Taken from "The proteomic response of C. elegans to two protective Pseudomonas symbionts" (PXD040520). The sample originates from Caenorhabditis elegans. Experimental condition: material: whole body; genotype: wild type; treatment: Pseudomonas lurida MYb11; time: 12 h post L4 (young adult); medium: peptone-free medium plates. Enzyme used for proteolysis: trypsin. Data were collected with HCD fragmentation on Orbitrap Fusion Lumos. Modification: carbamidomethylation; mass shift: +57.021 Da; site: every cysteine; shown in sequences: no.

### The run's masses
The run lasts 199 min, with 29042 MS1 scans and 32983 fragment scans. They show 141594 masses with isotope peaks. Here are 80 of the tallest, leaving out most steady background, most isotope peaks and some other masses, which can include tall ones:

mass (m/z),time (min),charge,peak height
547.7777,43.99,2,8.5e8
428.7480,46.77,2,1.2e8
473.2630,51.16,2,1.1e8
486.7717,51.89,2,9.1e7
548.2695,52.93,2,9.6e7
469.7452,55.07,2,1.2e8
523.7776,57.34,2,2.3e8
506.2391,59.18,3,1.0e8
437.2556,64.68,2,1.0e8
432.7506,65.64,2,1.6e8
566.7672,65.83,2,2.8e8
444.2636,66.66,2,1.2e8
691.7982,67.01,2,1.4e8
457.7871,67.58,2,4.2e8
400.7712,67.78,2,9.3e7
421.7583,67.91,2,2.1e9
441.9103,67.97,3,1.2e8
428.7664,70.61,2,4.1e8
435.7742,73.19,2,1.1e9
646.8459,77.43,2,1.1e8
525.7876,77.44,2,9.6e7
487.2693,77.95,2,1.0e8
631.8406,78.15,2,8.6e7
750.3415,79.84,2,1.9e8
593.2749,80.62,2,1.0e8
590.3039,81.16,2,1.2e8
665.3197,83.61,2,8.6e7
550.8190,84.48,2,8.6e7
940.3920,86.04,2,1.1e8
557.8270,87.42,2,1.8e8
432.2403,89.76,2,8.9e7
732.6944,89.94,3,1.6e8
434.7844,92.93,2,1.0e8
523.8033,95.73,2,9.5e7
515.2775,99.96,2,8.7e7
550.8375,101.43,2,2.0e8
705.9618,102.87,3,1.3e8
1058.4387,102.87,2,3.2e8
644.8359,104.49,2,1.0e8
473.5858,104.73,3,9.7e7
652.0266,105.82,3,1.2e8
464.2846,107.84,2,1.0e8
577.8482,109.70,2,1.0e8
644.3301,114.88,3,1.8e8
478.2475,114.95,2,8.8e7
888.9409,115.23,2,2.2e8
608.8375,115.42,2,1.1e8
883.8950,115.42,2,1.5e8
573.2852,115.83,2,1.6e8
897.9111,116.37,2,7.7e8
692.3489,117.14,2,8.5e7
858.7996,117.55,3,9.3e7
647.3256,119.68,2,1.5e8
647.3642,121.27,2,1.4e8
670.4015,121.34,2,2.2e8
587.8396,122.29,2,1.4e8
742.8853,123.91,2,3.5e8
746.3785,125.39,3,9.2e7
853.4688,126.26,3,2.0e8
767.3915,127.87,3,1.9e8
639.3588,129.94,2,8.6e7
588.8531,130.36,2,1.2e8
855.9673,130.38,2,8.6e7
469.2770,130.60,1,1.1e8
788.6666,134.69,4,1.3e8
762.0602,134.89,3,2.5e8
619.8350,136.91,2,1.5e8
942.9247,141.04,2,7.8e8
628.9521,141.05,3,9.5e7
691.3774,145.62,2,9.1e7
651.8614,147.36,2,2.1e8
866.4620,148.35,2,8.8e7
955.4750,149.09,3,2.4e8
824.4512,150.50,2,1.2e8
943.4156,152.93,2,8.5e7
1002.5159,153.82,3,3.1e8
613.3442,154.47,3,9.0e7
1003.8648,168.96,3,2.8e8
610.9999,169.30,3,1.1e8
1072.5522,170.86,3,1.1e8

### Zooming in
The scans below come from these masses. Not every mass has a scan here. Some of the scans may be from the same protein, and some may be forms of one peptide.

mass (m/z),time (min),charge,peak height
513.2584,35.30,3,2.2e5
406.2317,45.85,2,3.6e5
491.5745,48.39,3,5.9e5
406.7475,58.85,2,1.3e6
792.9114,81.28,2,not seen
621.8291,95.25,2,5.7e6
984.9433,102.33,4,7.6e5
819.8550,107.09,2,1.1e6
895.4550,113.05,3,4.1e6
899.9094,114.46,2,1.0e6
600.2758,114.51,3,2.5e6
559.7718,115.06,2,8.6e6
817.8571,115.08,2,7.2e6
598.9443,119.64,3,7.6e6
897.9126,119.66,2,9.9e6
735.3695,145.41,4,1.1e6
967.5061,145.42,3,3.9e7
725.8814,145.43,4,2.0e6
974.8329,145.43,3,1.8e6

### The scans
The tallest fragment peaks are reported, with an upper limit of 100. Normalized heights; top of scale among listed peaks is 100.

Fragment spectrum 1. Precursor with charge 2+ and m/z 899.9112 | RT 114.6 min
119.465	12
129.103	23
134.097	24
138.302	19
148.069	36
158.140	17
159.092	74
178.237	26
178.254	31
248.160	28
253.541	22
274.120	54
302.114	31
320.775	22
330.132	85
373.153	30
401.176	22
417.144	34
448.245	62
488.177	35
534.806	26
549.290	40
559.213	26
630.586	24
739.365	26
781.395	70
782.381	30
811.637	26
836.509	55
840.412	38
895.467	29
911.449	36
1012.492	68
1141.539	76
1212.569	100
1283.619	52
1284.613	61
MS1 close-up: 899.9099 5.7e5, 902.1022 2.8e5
First choice: VDDWAAETATW[Trp->Kynurenin]TAETK 90%
Peak labels:
y1-H2O 129.103
Imm-W 159.092
y2 248.160
DW-CO internal 274.120
DW internal 302.114
b3 330.132
DWA internal 373.153
DDW internal 417.144
y4 448.245
DDWA internal 488.177
y5 549.290
y6 739.365
y7 840.412
y8 911.449
y9 1012.492
y10 1141.539
y11 1212.569
y12 1283.619
y12 M+1 1284.613

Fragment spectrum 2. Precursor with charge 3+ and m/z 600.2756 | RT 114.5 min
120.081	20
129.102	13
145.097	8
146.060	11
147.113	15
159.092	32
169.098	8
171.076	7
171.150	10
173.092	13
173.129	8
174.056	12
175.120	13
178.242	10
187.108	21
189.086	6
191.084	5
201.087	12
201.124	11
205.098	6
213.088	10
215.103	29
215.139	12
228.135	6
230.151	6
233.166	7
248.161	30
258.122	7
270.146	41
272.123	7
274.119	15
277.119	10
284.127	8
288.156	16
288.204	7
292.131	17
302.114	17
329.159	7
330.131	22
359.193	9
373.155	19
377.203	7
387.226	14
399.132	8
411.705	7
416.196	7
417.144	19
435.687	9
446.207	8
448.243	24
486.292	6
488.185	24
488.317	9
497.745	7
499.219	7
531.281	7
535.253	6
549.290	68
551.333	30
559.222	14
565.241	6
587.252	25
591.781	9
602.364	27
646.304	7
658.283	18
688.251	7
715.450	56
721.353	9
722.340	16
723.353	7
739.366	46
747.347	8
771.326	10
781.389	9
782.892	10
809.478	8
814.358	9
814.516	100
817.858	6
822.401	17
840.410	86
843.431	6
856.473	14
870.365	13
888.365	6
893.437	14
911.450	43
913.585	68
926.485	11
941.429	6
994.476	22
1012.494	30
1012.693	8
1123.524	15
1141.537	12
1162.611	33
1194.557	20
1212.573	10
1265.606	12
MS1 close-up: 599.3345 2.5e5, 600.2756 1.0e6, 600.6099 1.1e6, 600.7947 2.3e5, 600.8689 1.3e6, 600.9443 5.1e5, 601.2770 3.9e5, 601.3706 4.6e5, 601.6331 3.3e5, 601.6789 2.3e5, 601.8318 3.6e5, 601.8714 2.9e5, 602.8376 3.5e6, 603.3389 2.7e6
Same neutral mass as scan 1, in a different charge state and at about the same time. Recurring here: scan 1's y4, y5, y6, y7, y8, y9, y10 and y11.
First choice: VDDWAAETATW[Trp->Kynurenin]TAETK 90%
Peak labels:
y1-H2O 129.102
TA-CO internal 145.097
y1 147.113
Imm-W 159.092
TA internal 173.092
a2 187.108
AE internal 201.087
b2 215.103
y2-H2O 230.151
y2 248.161
WA internal 258.122
AAE internal 272.123
DW-CO internal 274.119
TW[Trp->Kynurenin] internal 292.131
DW internal 302.114
WAA internal 329.159
b3 330.131
y3-H2O 359.193
y3 377.203
y7-H2O++ 411.705
y4 448.243
y9-H2O++ 497.745
y5-H2O 531.281
y5 549.290
b5 587.252
b6 658.283
y6-H2O 721.353
y6-NH3 722.340
y6 739.366
y7-H2O 822.401
y7 840.410
b8-H2O 870.365
b8 888.365
y8-H2O 893.437
y8 911.450
y9-H2O 994.476
y9 1012.494
y10-H2O 1123.524
y10 1141.537
y11-H2O 1194.557
y11 1212.573
y12-H2O 1265.606

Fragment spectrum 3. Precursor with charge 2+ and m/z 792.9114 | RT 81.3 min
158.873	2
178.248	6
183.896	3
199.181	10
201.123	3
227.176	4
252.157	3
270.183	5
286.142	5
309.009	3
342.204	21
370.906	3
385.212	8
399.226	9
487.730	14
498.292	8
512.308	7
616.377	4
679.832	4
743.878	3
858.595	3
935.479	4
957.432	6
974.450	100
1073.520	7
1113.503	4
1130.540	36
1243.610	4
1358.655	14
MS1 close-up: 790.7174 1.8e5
First choice: LIDIGVPCNNKGER 90%
Peak labels:
a2 199.181
b2 227.176
IGV internal 270.183
DIG internal 286.142
b3 342.204
DIGV internal 385.212
IDIG internal 399.226
y8++ 487.730
b5 512.308
y12++ 679.832
y8-NH3 957.432
y8 974.450
y9 1073.520
y10-NH3 1113.503
y10 1130.540
y12 1358.655

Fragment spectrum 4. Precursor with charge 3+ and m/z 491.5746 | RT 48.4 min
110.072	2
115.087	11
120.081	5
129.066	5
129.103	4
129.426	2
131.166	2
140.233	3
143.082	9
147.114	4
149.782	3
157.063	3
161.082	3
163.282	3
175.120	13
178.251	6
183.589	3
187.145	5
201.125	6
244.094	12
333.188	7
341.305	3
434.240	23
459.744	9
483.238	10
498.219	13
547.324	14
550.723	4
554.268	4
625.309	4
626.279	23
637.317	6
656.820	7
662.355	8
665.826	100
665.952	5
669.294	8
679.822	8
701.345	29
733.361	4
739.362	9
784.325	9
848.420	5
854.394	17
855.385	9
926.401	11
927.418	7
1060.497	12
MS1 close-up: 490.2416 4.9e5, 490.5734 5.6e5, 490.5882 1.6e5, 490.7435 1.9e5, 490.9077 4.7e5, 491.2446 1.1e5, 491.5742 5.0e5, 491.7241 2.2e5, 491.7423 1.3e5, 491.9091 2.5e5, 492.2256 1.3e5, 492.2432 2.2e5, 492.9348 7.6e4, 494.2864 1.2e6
First choice: AAGGRPDADDLTSAR 99%
Peak labels:
a2 115.087
AG internal 129.066
b2 143.082
y1 175.120
y3 333.188
y4 434.240
y5 547.324
b7 625.309
y12++ 637.317
y13-H2O++ 656.820
y6 662.355
y13++ 665.826
y14++ 701.345
y8 848.420
b10 926.401
y10 1060.497

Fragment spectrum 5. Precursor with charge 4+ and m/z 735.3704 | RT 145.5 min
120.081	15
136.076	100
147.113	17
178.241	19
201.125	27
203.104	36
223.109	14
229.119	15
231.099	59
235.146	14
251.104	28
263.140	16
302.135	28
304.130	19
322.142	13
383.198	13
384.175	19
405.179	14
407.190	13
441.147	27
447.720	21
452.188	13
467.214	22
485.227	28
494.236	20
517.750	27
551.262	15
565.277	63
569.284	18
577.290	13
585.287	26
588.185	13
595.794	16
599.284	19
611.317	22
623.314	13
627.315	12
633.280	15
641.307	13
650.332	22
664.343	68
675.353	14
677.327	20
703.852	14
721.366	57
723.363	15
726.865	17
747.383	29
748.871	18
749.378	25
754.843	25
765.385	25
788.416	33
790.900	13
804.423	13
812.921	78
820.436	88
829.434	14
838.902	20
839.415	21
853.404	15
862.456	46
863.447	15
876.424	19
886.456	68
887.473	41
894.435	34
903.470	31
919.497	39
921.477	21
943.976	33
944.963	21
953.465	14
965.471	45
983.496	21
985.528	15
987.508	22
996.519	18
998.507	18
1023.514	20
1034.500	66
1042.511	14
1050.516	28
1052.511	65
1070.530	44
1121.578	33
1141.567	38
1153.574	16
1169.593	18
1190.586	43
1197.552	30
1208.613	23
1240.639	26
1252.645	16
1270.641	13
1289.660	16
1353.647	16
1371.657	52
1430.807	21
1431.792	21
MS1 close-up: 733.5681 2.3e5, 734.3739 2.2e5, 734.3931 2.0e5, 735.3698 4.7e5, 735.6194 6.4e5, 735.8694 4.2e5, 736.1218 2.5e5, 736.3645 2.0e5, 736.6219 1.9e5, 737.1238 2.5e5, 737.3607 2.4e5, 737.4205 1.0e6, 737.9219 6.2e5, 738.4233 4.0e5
First choice: no reliable match

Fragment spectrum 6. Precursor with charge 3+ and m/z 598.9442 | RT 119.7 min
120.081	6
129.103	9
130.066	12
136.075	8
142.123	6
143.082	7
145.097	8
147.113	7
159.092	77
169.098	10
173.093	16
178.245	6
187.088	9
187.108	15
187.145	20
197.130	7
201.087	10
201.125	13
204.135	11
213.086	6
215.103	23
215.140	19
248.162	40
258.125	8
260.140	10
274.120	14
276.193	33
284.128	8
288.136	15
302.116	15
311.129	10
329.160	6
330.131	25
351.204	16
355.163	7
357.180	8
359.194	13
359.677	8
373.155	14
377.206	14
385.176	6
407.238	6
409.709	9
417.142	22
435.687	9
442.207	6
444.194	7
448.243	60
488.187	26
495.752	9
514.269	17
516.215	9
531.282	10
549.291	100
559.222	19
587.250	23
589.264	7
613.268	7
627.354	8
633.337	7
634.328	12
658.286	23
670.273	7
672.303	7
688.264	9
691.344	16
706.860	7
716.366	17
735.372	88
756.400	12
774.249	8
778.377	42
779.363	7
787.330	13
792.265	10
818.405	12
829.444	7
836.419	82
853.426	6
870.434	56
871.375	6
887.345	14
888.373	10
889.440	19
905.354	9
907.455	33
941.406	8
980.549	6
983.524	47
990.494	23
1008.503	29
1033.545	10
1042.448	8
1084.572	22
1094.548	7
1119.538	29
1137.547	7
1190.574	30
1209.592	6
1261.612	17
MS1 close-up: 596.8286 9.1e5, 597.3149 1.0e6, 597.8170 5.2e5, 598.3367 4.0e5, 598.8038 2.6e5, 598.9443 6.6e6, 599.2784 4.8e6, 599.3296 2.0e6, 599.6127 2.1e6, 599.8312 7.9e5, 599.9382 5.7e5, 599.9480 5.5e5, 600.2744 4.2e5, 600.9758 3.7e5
Relative to scan 2, this peptide measures about 3.99 Da lighter. Recurring here: that scan's b5, b6, b8, y1, y2, y3, y4 and y5. Shifted by that mass: that scan's y6 to 735.372, y7 to 836.419, y8 to 907.455, y9 to 1008.503, y10 to 1137.547.
First choice: VDDWAAETATWTAETK 99%
Peak labels:
y1-H2O 129.103
AA internal 143.082
TA-CO internal 145.097
y1 147.113
Imm-W 159.092
TA internal 173.093
a2 187.108
AE internal 201.087
b2 215.103
y2 248.162
WA internal 258.125
TW-CO internal 260.140
DW-CO internal 274.120
TW internal 288.136
DW internal 302.116
WAA internal 329.160
b3 330.131
y3-H2O 359.194
y6-NH3++ 359.677
DWA internal 373.155
y3 377.206
y7-H2O++ 409.709
DDW internal 417.142
y4 448.243
y9-H2O++ 495.752
b4 516.215
y5-H2O 531.282
y5 549.291
b5 587.250
b6 658.286
y6 735.372
b7 787.330
y7-H2O 818.405
y7 836.419
b8 888.373
y8-H2O 889.440
y8 907.455
b9-H2O 941.406
y9-H2O 990.494
y9 1008.503
b10-H2O 1042.448
y10-H2O 1119.538
y10 1137.547
y11-H2O 1190.574
y12-H2O 1261.612

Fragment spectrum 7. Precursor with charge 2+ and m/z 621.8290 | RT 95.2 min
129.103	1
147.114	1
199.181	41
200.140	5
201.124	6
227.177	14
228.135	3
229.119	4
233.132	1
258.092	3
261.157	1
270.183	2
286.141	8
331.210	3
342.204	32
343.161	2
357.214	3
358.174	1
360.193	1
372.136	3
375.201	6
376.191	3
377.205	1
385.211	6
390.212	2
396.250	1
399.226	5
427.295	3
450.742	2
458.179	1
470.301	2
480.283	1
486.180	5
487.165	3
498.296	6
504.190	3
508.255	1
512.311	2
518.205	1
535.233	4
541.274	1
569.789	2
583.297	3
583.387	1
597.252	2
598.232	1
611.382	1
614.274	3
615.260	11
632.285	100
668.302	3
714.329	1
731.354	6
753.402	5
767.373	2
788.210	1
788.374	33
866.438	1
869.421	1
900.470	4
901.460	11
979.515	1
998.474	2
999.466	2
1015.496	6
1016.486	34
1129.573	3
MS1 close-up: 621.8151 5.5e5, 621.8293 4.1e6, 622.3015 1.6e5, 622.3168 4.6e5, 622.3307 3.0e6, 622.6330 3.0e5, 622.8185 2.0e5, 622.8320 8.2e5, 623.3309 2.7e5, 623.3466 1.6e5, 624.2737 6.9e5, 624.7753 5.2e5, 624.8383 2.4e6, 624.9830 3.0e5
Compared with scan 3, this peptide measures about 342.16 Da lighter. Shared peaks include that scan's b2, b3 and b5. Shifted by that mass: that scan's y8 to 632.285 (y5 here), y9 to 731.354 (y6 here), y10 to 788.374 (y7 here), y12 to 1016.486 (y9 here).
First choice: LIDIGVPCNNK 99%
Peak labels:
y1-H2O 129.103
y1 147.114
a2 199.181
ID-CO internal 201.124
b2 227.177
ID internal 229.119
PC internal 258.092
y2 261.157
IGV internal 270.183
DIG internal 286.141
b3 342.204
y3-NH3 358.174
PCN internal 372.136
y3 375.201
DIGV internal 385.211
IDIG internal 399.226
PCNN internal 486.180
b5 512.311
y4-NH3 518.205
y4 535.233
a6 583.387
b6 611.382
y5-NH3 615.260
y5 632.285
y6-NH3 714.329
y6 731.354
y7 788.374
y8 901.460
y9-H2O 998.474
y9-NH3 999.466
y9 1016.486
y10 1129.573

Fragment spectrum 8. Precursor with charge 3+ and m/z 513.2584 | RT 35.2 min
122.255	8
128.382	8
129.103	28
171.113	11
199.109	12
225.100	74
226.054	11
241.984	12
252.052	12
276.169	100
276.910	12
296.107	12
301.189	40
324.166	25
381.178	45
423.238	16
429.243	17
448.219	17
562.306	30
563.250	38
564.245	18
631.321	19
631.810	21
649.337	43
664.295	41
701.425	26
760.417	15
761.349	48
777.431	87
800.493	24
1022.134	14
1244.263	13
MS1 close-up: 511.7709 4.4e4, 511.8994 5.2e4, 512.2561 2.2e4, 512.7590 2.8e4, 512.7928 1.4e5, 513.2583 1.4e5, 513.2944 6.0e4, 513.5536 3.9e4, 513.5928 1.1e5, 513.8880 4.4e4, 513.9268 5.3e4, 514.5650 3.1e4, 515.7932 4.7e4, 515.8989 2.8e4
First choice: RELYSKPTN[Deamidated]GDTR 99%
Peak labels:
PT-CO internal 171.113
PT internal 199.109
y2 276.169
y7++ 381.178
y4 448.219
b4 562.306
y5 563.250
b5-H2O 631.321
b11++ 631.810
b5 649.337
y6 664.295
y7 761.349
b6 777.431

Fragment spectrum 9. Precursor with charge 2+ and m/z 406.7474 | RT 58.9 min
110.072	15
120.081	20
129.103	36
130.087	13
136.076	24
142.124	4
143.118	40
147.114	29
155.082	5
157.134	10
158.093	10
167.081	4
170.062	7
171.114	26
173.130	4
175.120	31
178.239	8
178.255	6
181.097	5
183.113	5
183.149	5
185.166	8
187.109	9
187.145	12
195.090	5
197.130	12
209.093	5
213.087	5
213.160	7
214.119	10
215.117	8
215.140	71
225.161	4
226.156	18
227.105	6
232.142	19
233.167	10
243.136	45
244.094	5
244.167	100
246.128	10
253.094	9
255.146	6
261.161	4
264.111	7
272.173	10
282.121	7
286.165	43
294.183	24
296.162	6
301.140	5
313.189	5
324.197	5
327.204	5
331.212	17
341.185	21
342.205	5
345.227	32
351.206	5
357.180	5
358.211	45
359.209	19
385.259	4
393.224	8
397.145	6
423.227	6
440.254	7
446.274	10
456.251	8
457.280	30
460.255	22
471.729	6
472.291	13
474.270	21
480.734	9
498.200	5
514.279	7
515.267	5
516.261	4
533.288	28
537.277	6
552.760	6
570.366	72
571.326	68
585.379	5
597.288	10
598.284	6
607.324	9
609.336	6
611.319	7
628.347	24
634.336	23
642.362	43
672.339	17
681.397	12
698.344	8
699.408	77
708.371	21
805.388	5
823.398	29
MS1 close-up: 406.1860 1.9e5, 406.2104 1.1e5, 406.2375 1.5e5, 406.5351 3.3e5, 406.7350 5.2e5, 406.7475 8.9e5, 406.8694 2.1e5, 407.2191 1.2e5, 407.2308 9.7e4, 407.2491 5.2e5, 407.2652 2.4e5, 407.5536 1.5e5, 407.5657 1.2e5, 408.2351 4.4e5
First choice: IEIVNPK 99%
Peak labels:
y1-H2O 129.103
y1-NH3 130.087
y1 147.114
a2 215.140
y2-H2O 226.156
b2 243.136
y2 244.167
IVN internal 327.204
y3-NH3 341.185
EIV internal 342.205
y3 358.211
y4-NH3 440.254
EIVN internal 456.251
y4 457.280
y5 570.366
y6-H2O 681.397
y6 699.408

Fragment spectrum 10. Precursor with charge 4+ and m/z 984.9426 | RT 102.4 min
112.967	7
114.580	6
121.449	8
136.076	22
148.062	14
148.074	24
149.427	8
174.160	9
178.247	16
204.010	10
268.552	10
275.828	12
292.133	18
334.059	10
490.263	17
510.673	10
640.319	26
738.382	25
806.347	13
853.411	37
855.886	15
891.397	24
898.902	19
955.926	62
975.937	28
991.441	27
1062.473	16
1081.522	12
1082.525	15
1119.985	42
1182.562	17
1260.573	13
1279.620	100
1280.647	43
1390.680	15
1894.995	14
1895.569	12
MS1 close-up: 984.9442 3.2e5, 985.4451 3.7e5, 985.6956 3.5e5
First choice: DPTETEKEETGAHADVAEAQEYQQPTDIDFTTQGGK 90%
Peak labels:
Imm-Y 136.076
YQ internal 292.133
y5 490.263
y12++ 640.319
y7 738.382
b15++ 806.347
y8 853.411
b16++ 855.886
b17++ 891.397
b18++ 955.926
b19++ 991.441
y10 1081.522
y10 M+1 1082.525
b21++ 1119.985
y11 1182.562
y12 1279.620
y13-NH3 1390.680

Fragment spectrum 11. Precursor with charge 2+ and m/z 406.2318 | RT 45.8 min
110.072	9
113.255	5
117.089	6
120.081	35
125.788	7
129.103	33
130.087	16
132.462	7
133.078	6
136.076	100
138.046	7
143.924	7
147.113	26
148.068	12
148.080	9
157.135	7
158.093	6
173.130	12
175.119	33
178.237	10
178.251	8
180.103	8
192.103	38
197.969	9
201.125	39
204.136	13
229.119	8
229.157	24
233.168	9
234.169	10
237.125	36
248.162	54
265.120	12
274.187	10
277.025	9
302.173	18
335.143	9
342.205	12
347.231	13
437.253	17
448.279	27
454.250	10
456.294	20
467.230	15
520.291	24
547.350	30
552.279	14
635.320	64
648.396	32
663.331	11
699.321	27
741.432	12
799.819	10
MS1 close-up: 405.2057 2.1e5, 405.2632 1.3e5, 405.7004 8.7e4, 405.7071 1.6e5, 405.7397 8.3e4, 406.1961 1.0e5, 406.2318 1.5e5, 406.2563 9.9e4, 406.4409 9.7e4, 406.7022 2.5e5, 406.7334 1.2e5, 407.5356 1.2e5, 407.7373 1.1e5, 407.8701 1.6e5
First choice: YTVTVTK 99%
Peak labels:
y1-H2O 129.103
y1-NH3 130.087
Imm-Y 136.076
y1 147.113
a2 237.125
y2 248.162
b2 265.120
TVT internal 302.173
y3 347.231
y4 448.279
y5 547.350
y6 648.396

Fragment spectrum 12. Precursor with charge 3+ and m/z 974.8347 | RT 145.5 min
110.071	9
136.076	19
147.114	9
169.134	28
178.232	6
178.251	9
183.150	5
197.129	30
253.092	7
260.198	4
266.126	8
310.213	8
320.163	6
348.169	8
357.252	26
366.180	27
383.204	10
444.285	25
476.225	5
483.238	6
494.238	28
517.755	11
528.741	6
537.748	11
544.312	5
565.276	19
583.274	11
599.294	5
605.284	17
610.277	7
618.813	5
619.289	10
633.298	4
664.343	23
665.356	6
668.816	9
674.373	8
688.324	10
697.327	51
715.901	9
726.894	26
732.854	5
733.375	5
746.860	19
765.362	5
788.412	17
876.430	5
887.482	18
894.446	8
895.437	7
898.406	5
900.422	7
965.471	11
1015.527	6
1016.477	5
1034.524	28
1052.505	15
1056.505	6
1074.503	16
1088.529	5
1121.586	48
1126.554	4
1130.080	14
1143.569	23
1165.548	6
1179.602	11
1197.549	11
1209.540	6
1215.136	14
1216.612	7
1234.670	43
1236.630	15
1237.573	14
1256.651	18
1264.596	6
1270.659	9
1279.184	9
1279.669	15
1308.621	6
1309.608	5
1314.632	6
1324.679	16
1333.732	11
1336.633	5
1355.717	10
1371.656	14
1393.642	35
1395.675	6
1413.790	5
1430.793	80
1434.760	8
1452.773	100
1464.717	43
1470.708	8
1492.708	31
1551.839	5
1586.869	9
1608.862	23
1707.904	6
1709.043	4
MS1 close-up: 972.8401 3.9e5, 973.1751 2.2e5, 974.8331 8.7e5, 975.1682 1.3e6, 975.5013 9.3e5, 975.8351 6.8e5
First choice: none found

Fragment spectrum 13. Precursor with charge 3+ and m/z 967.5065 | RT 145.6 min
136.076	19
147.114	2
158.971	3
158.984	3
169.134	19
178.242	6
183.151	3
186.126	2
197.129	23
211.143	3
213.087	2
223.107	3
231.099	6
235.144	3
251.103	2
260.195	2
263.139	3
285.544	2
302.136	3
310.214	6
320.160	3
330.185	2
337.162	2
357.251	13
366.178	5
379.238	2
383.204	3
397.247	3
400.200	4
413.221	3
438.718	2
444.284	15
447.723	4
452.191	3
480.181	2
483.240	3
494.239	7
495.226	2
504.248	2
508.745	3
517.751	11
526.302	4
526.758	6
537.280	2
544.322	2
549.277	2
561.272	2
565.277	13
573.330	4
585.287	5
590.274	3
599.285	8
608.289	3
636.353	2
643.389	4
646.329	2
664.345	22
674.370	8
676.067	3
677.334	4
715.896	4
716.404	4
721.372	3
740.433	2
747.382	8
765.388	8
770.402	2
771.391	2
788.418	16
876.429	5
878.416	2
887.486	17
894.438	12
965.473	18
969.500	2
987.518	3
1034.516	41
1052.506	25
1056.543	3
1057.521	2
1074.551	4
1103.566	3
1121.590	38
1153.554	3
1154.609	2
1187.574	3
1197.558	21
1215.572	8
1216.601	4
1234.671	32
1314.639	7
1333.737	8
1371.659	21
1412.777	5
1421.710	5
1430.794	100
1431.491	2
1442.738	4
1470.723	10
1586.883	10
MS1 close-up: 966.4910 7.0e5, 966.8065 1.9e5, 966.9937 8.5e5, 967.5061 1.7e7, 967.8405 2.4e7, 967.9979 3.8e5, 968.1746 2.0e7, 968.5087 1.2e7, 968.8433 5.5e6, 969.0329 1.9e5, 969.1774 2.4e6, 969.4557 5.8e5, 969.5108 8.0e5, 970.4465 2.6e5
First choice: IDHQAVTEASYVGVPVISFVNTESPLK 99%
Peak labels:
Imm-Y 136.076
y1 147.114
VP-CO internal 169.134
PL-CO internal 183.151
VP internal 197.129
PL internal 211.143
TE-H2O internal 213.087
SY-CO internal 223.107
TE internal 231.099
YV-CO internal 235.144
SY internal 251.103
y2 260.195
YV internal 263.139
TEA internal 302.136
PVI internal 310.214
YVG internal 320.160
HQA internal 337.162
y3 357.251
b3 366.178
b7++ 383.204
PVIS internal 397.247
b8-H2O++ 438.718
y4 444.284
b8++ 447.723
DHQA internal 452.191
b9++ 483.240
b4 494.239
b10-H2O++ 517.751
b10++ 526.758
a5 537.280
b5 565.277
y5 573.330
b11-H2O++ 599.285
b11++ 608.289
a6 636.353
PVISFV internal 643.389
b6-H2O 646.329
b6 664.345
y6 674.370
b13-H2O++ 677.334
y13++ 715.896
y13++ M+1 716.404
b7-H2O 747.382
b7 765.388
y7-H2O 770.402
y7-NH3 771.391
y7 788.418
b8-H2O 876.429
y8 887.486
b8 894.438
b9 965.473
b10 1052.506
y10-H2O 1103.566
y10 1121.590
a11 1187.574
b11-H2O 1197.558
b11 1215.572
y11 1234.671
b12 1314.639
y12 1333.737
b13 1371.659
y13-H2O 1412.777
y13 1430.794
a14 1442.738
b14 1470.723
y15 1586.883

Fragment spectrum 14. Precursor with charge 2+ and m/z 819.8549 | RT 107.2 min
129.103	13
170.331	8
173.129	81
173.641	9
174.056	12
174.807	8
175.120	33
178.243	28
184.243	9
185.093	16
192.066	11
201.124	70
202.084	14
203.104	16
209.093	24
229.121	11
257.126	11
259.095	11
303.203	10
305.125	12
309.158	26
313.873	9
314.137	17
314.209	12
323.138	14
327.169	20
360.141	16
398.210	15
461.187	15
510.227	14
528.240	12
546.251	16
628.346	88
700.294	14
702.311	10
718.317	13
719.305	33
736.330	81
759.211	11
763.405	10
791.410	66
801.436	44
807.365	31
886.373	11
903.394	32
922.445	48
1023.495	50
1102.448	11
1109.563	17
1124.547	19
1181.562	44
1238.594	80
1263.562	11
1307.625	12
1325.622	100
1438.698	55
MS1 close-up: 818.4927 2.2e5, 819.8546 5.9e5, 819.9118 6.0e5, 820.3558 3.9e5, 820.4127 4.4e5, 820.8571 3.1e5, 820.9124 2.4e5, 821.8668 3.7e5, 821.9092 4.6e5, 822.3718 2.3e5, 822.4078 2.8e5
First choice: TTEEWANAPTQSNW[Trp->Kynurenin] 90%
Peak labels:
b2-H2O 185.093
b2 203.104
y1 209.093
ANA internal 257.126
y2-H2O 305.125
PTQ-H2O internal 309.158
b3-H2O 314.137
y2 323.138
PTQ internal 327.169
TEE internal 360.141
b4 461.187
b6-H2O 700.294
b6 718.317
y6-NH3 719.305
y6 736.330
y7 807.365
b8-NH3 886.373
b8 903.394

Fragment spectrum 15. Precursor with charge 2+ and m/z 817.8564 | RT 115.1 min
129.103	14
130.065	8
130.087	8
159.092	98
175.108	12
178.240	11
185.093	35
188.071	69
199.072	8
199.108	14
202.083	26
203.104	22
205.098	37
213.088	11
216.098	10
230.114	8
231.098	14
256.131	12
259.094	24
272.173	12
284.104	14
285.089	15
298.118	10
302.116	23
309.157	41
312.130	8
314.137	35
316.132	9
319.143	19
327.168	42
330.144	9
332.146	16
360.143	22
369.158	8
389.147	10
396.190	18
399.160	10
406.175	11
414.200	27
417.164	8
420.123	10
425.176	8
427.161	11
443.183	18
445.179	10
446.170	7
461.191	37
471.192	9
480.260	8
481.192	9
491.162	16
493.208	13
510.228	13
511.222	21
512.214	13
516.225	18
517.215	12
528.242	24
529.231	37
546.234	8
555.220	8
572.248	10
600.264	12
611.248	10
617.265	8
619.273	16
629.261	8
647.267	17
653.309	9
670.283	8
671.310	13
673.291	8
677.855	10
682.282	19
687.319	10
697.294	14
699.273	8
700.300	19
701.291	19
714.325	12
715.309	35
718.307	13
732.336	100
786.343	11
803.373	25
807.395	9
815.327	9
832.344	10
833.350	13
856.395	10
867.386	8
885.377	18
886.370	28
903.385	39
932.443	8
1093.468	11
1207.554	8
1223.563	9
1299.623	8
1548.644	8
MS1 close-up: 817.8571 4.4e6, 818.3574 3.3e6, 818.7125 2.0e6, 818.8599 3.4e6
Compared with scan 14, the neutral mass is about 4.00 Da lighter. Shared peaks include scan 14's b2, b4, b6 and b8. Shifted by that mass: scan 14's y1 to 205.098, y2 to 319.143, y6 to 732.336, y7 to 803.373.
First choice: TTEEWANAPTQSNW 99%
Peak labels:
Imm-W 159.092
a2 175.108
b2-H2O 185.093
PT internal 199.108
SN internal 202.083
b2 203.104
y1 205.098
TE-H2O internal 213.088
QS internal 216.098
TQ internal 230.114
TE internal 231.098
EE internal 259.094
EW-H2O internal 298.118
y2-NH3 302.116
PTQ-H2O internal 309.157
QSN-H2O internal 312.130
b3-H2O 314.137
EW internal 316.132
y2 319.143
PTQ internal 327.168
QSN internal 330.144
b3 332.146
TEE internal 360.143
y3-NH3 389.147
y3 406.175
PTQS internal 414.200
b4-H2O 443.183
b4 461.191
y4-H2O 516.225
PTQSN internal 528.242
y5-H2O 617.265
a5 619.273
b5-H2O 629.261
b5 647.267
b6-H2O 700.300
y6-H2O 714.325
y6-NH3 715.309
b6 718.307
y6 732.336
y7-NH3 786.343
y7 803.373
b7-NH3 815.327
b7 832.344
b8-H2O 885.377
b8-NH3 886.370
b8 903.385

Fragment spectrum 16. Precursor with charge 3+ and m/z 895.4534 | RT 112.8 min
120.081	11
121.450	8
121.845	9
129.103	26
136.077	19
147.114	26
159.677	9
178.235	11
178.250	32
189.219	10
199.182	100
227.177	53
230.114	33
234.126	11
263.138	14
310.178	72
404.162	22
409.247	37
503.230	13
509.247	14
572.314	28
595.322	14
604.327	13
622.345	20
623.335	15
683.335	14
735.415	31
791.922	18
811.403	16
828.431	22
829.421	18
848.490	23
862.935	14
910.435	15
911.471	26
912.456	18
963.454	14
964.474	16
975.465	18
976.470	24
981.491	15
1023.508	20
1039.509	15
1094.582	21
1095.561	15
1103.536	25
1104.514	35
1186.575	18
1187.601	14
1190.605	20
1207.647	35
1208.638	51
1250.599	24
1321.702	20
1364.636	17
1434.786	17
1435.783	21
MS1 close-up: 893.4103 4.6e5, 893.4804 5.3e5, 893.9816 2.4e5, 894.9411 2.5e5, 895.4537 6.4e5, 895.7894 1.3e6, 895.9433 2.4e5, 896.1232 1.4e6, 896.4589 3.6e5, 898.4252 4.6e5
First choice: LLATQAHLGSTNLNFQM[Oxidation]QQYVYK 99%
Peak labels:
Imm-F 120.081
y1-H2O 129.103
Imm-Y 136.077
y1 147.114
a2 199.182
b2 227.177
TQ internal 230.114
y2 310.178
QM[Oxidation]Q internal 404.162
y3 409.247
y4 572.314
b12-H2O++ 595.322
b12++ 604.327
y5-NH3 683.335
b7 735.415
y6-NH3 811.403
y6 828.431
y15-NH3++ 910.435
y7-CH4SO 911.471
y7 975.465
y8 1103.536
b12 1207.647
y9 1250.599
y10 1364.636
b14 1434.786
b14 M+1 1435.783

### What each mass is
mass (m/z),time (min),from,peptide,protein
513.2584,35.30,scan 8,RELYSKPTN[Deamidated]GDTR,dpf-4
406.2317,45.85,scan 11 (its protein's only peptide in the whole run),YTVTVTK,Cement protein (Q21091) (rests on one peptide)
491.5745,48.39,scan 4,AAGGRPDADDLTSAR,gyf-1
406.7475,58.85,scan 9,IEIVNPK,dpf-4
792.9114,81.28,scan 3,LIDIGVPCNNKGER,rps-0
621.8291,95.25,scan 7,LIDIGVPCNNK,rps-0
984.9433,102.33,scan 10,DPTETEKEETGAHADVAEAQEYQQPTDIDFTTQGGK,rps-0
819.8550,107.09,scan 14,TTEEWANAPTQSNW[Trp->Kynurenin],rps-0
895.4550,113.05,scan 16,LLATQAHLGSTNLNFQM[Oxidation]QQYVYK,rps-0
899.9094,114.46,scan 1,VDDWAAETATW[Trp->Kynurenin]TAETK,rps-0
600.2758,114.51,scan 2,VDDWAAETATW[Trp->Kynurenin]TAETK,rps-0
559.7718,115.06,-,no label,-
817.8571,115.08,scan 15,TTEEWANAPTQSNW,rps-0
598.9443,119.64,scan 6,VDDWAAETATWTAETK,rps-0
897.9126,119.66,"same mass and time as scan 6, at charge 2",VDDWAAETATWTAETK,rps-0
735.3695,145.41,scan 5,no label,-
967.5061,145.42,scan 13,IDHQAVTEASYVGVPVISFVNTESPLK,rps-0
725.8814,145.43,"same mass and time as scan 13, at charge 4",IDHQAVTEASYVGVPVISFVNTESPLK,rps-0
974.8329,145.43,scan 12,no label,-

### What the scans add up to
- Scans 1, 2, 3, 6, 7, 10, 13, 14, 15 and 16: 7 peptides of Small ribosomal subunit protein uS2 (rps-0, P46769). These scans cover residues 18-40, 129-169 and 211-276 of its 276 residues.
- Scans 8 and 9: 2 peptides of Peptidase S9 prolyl oligopeptidase catalytic domain-containing protein (dpf-4, Q19086). These scans cover residues 49-61 and 636-642 of its 643 residues.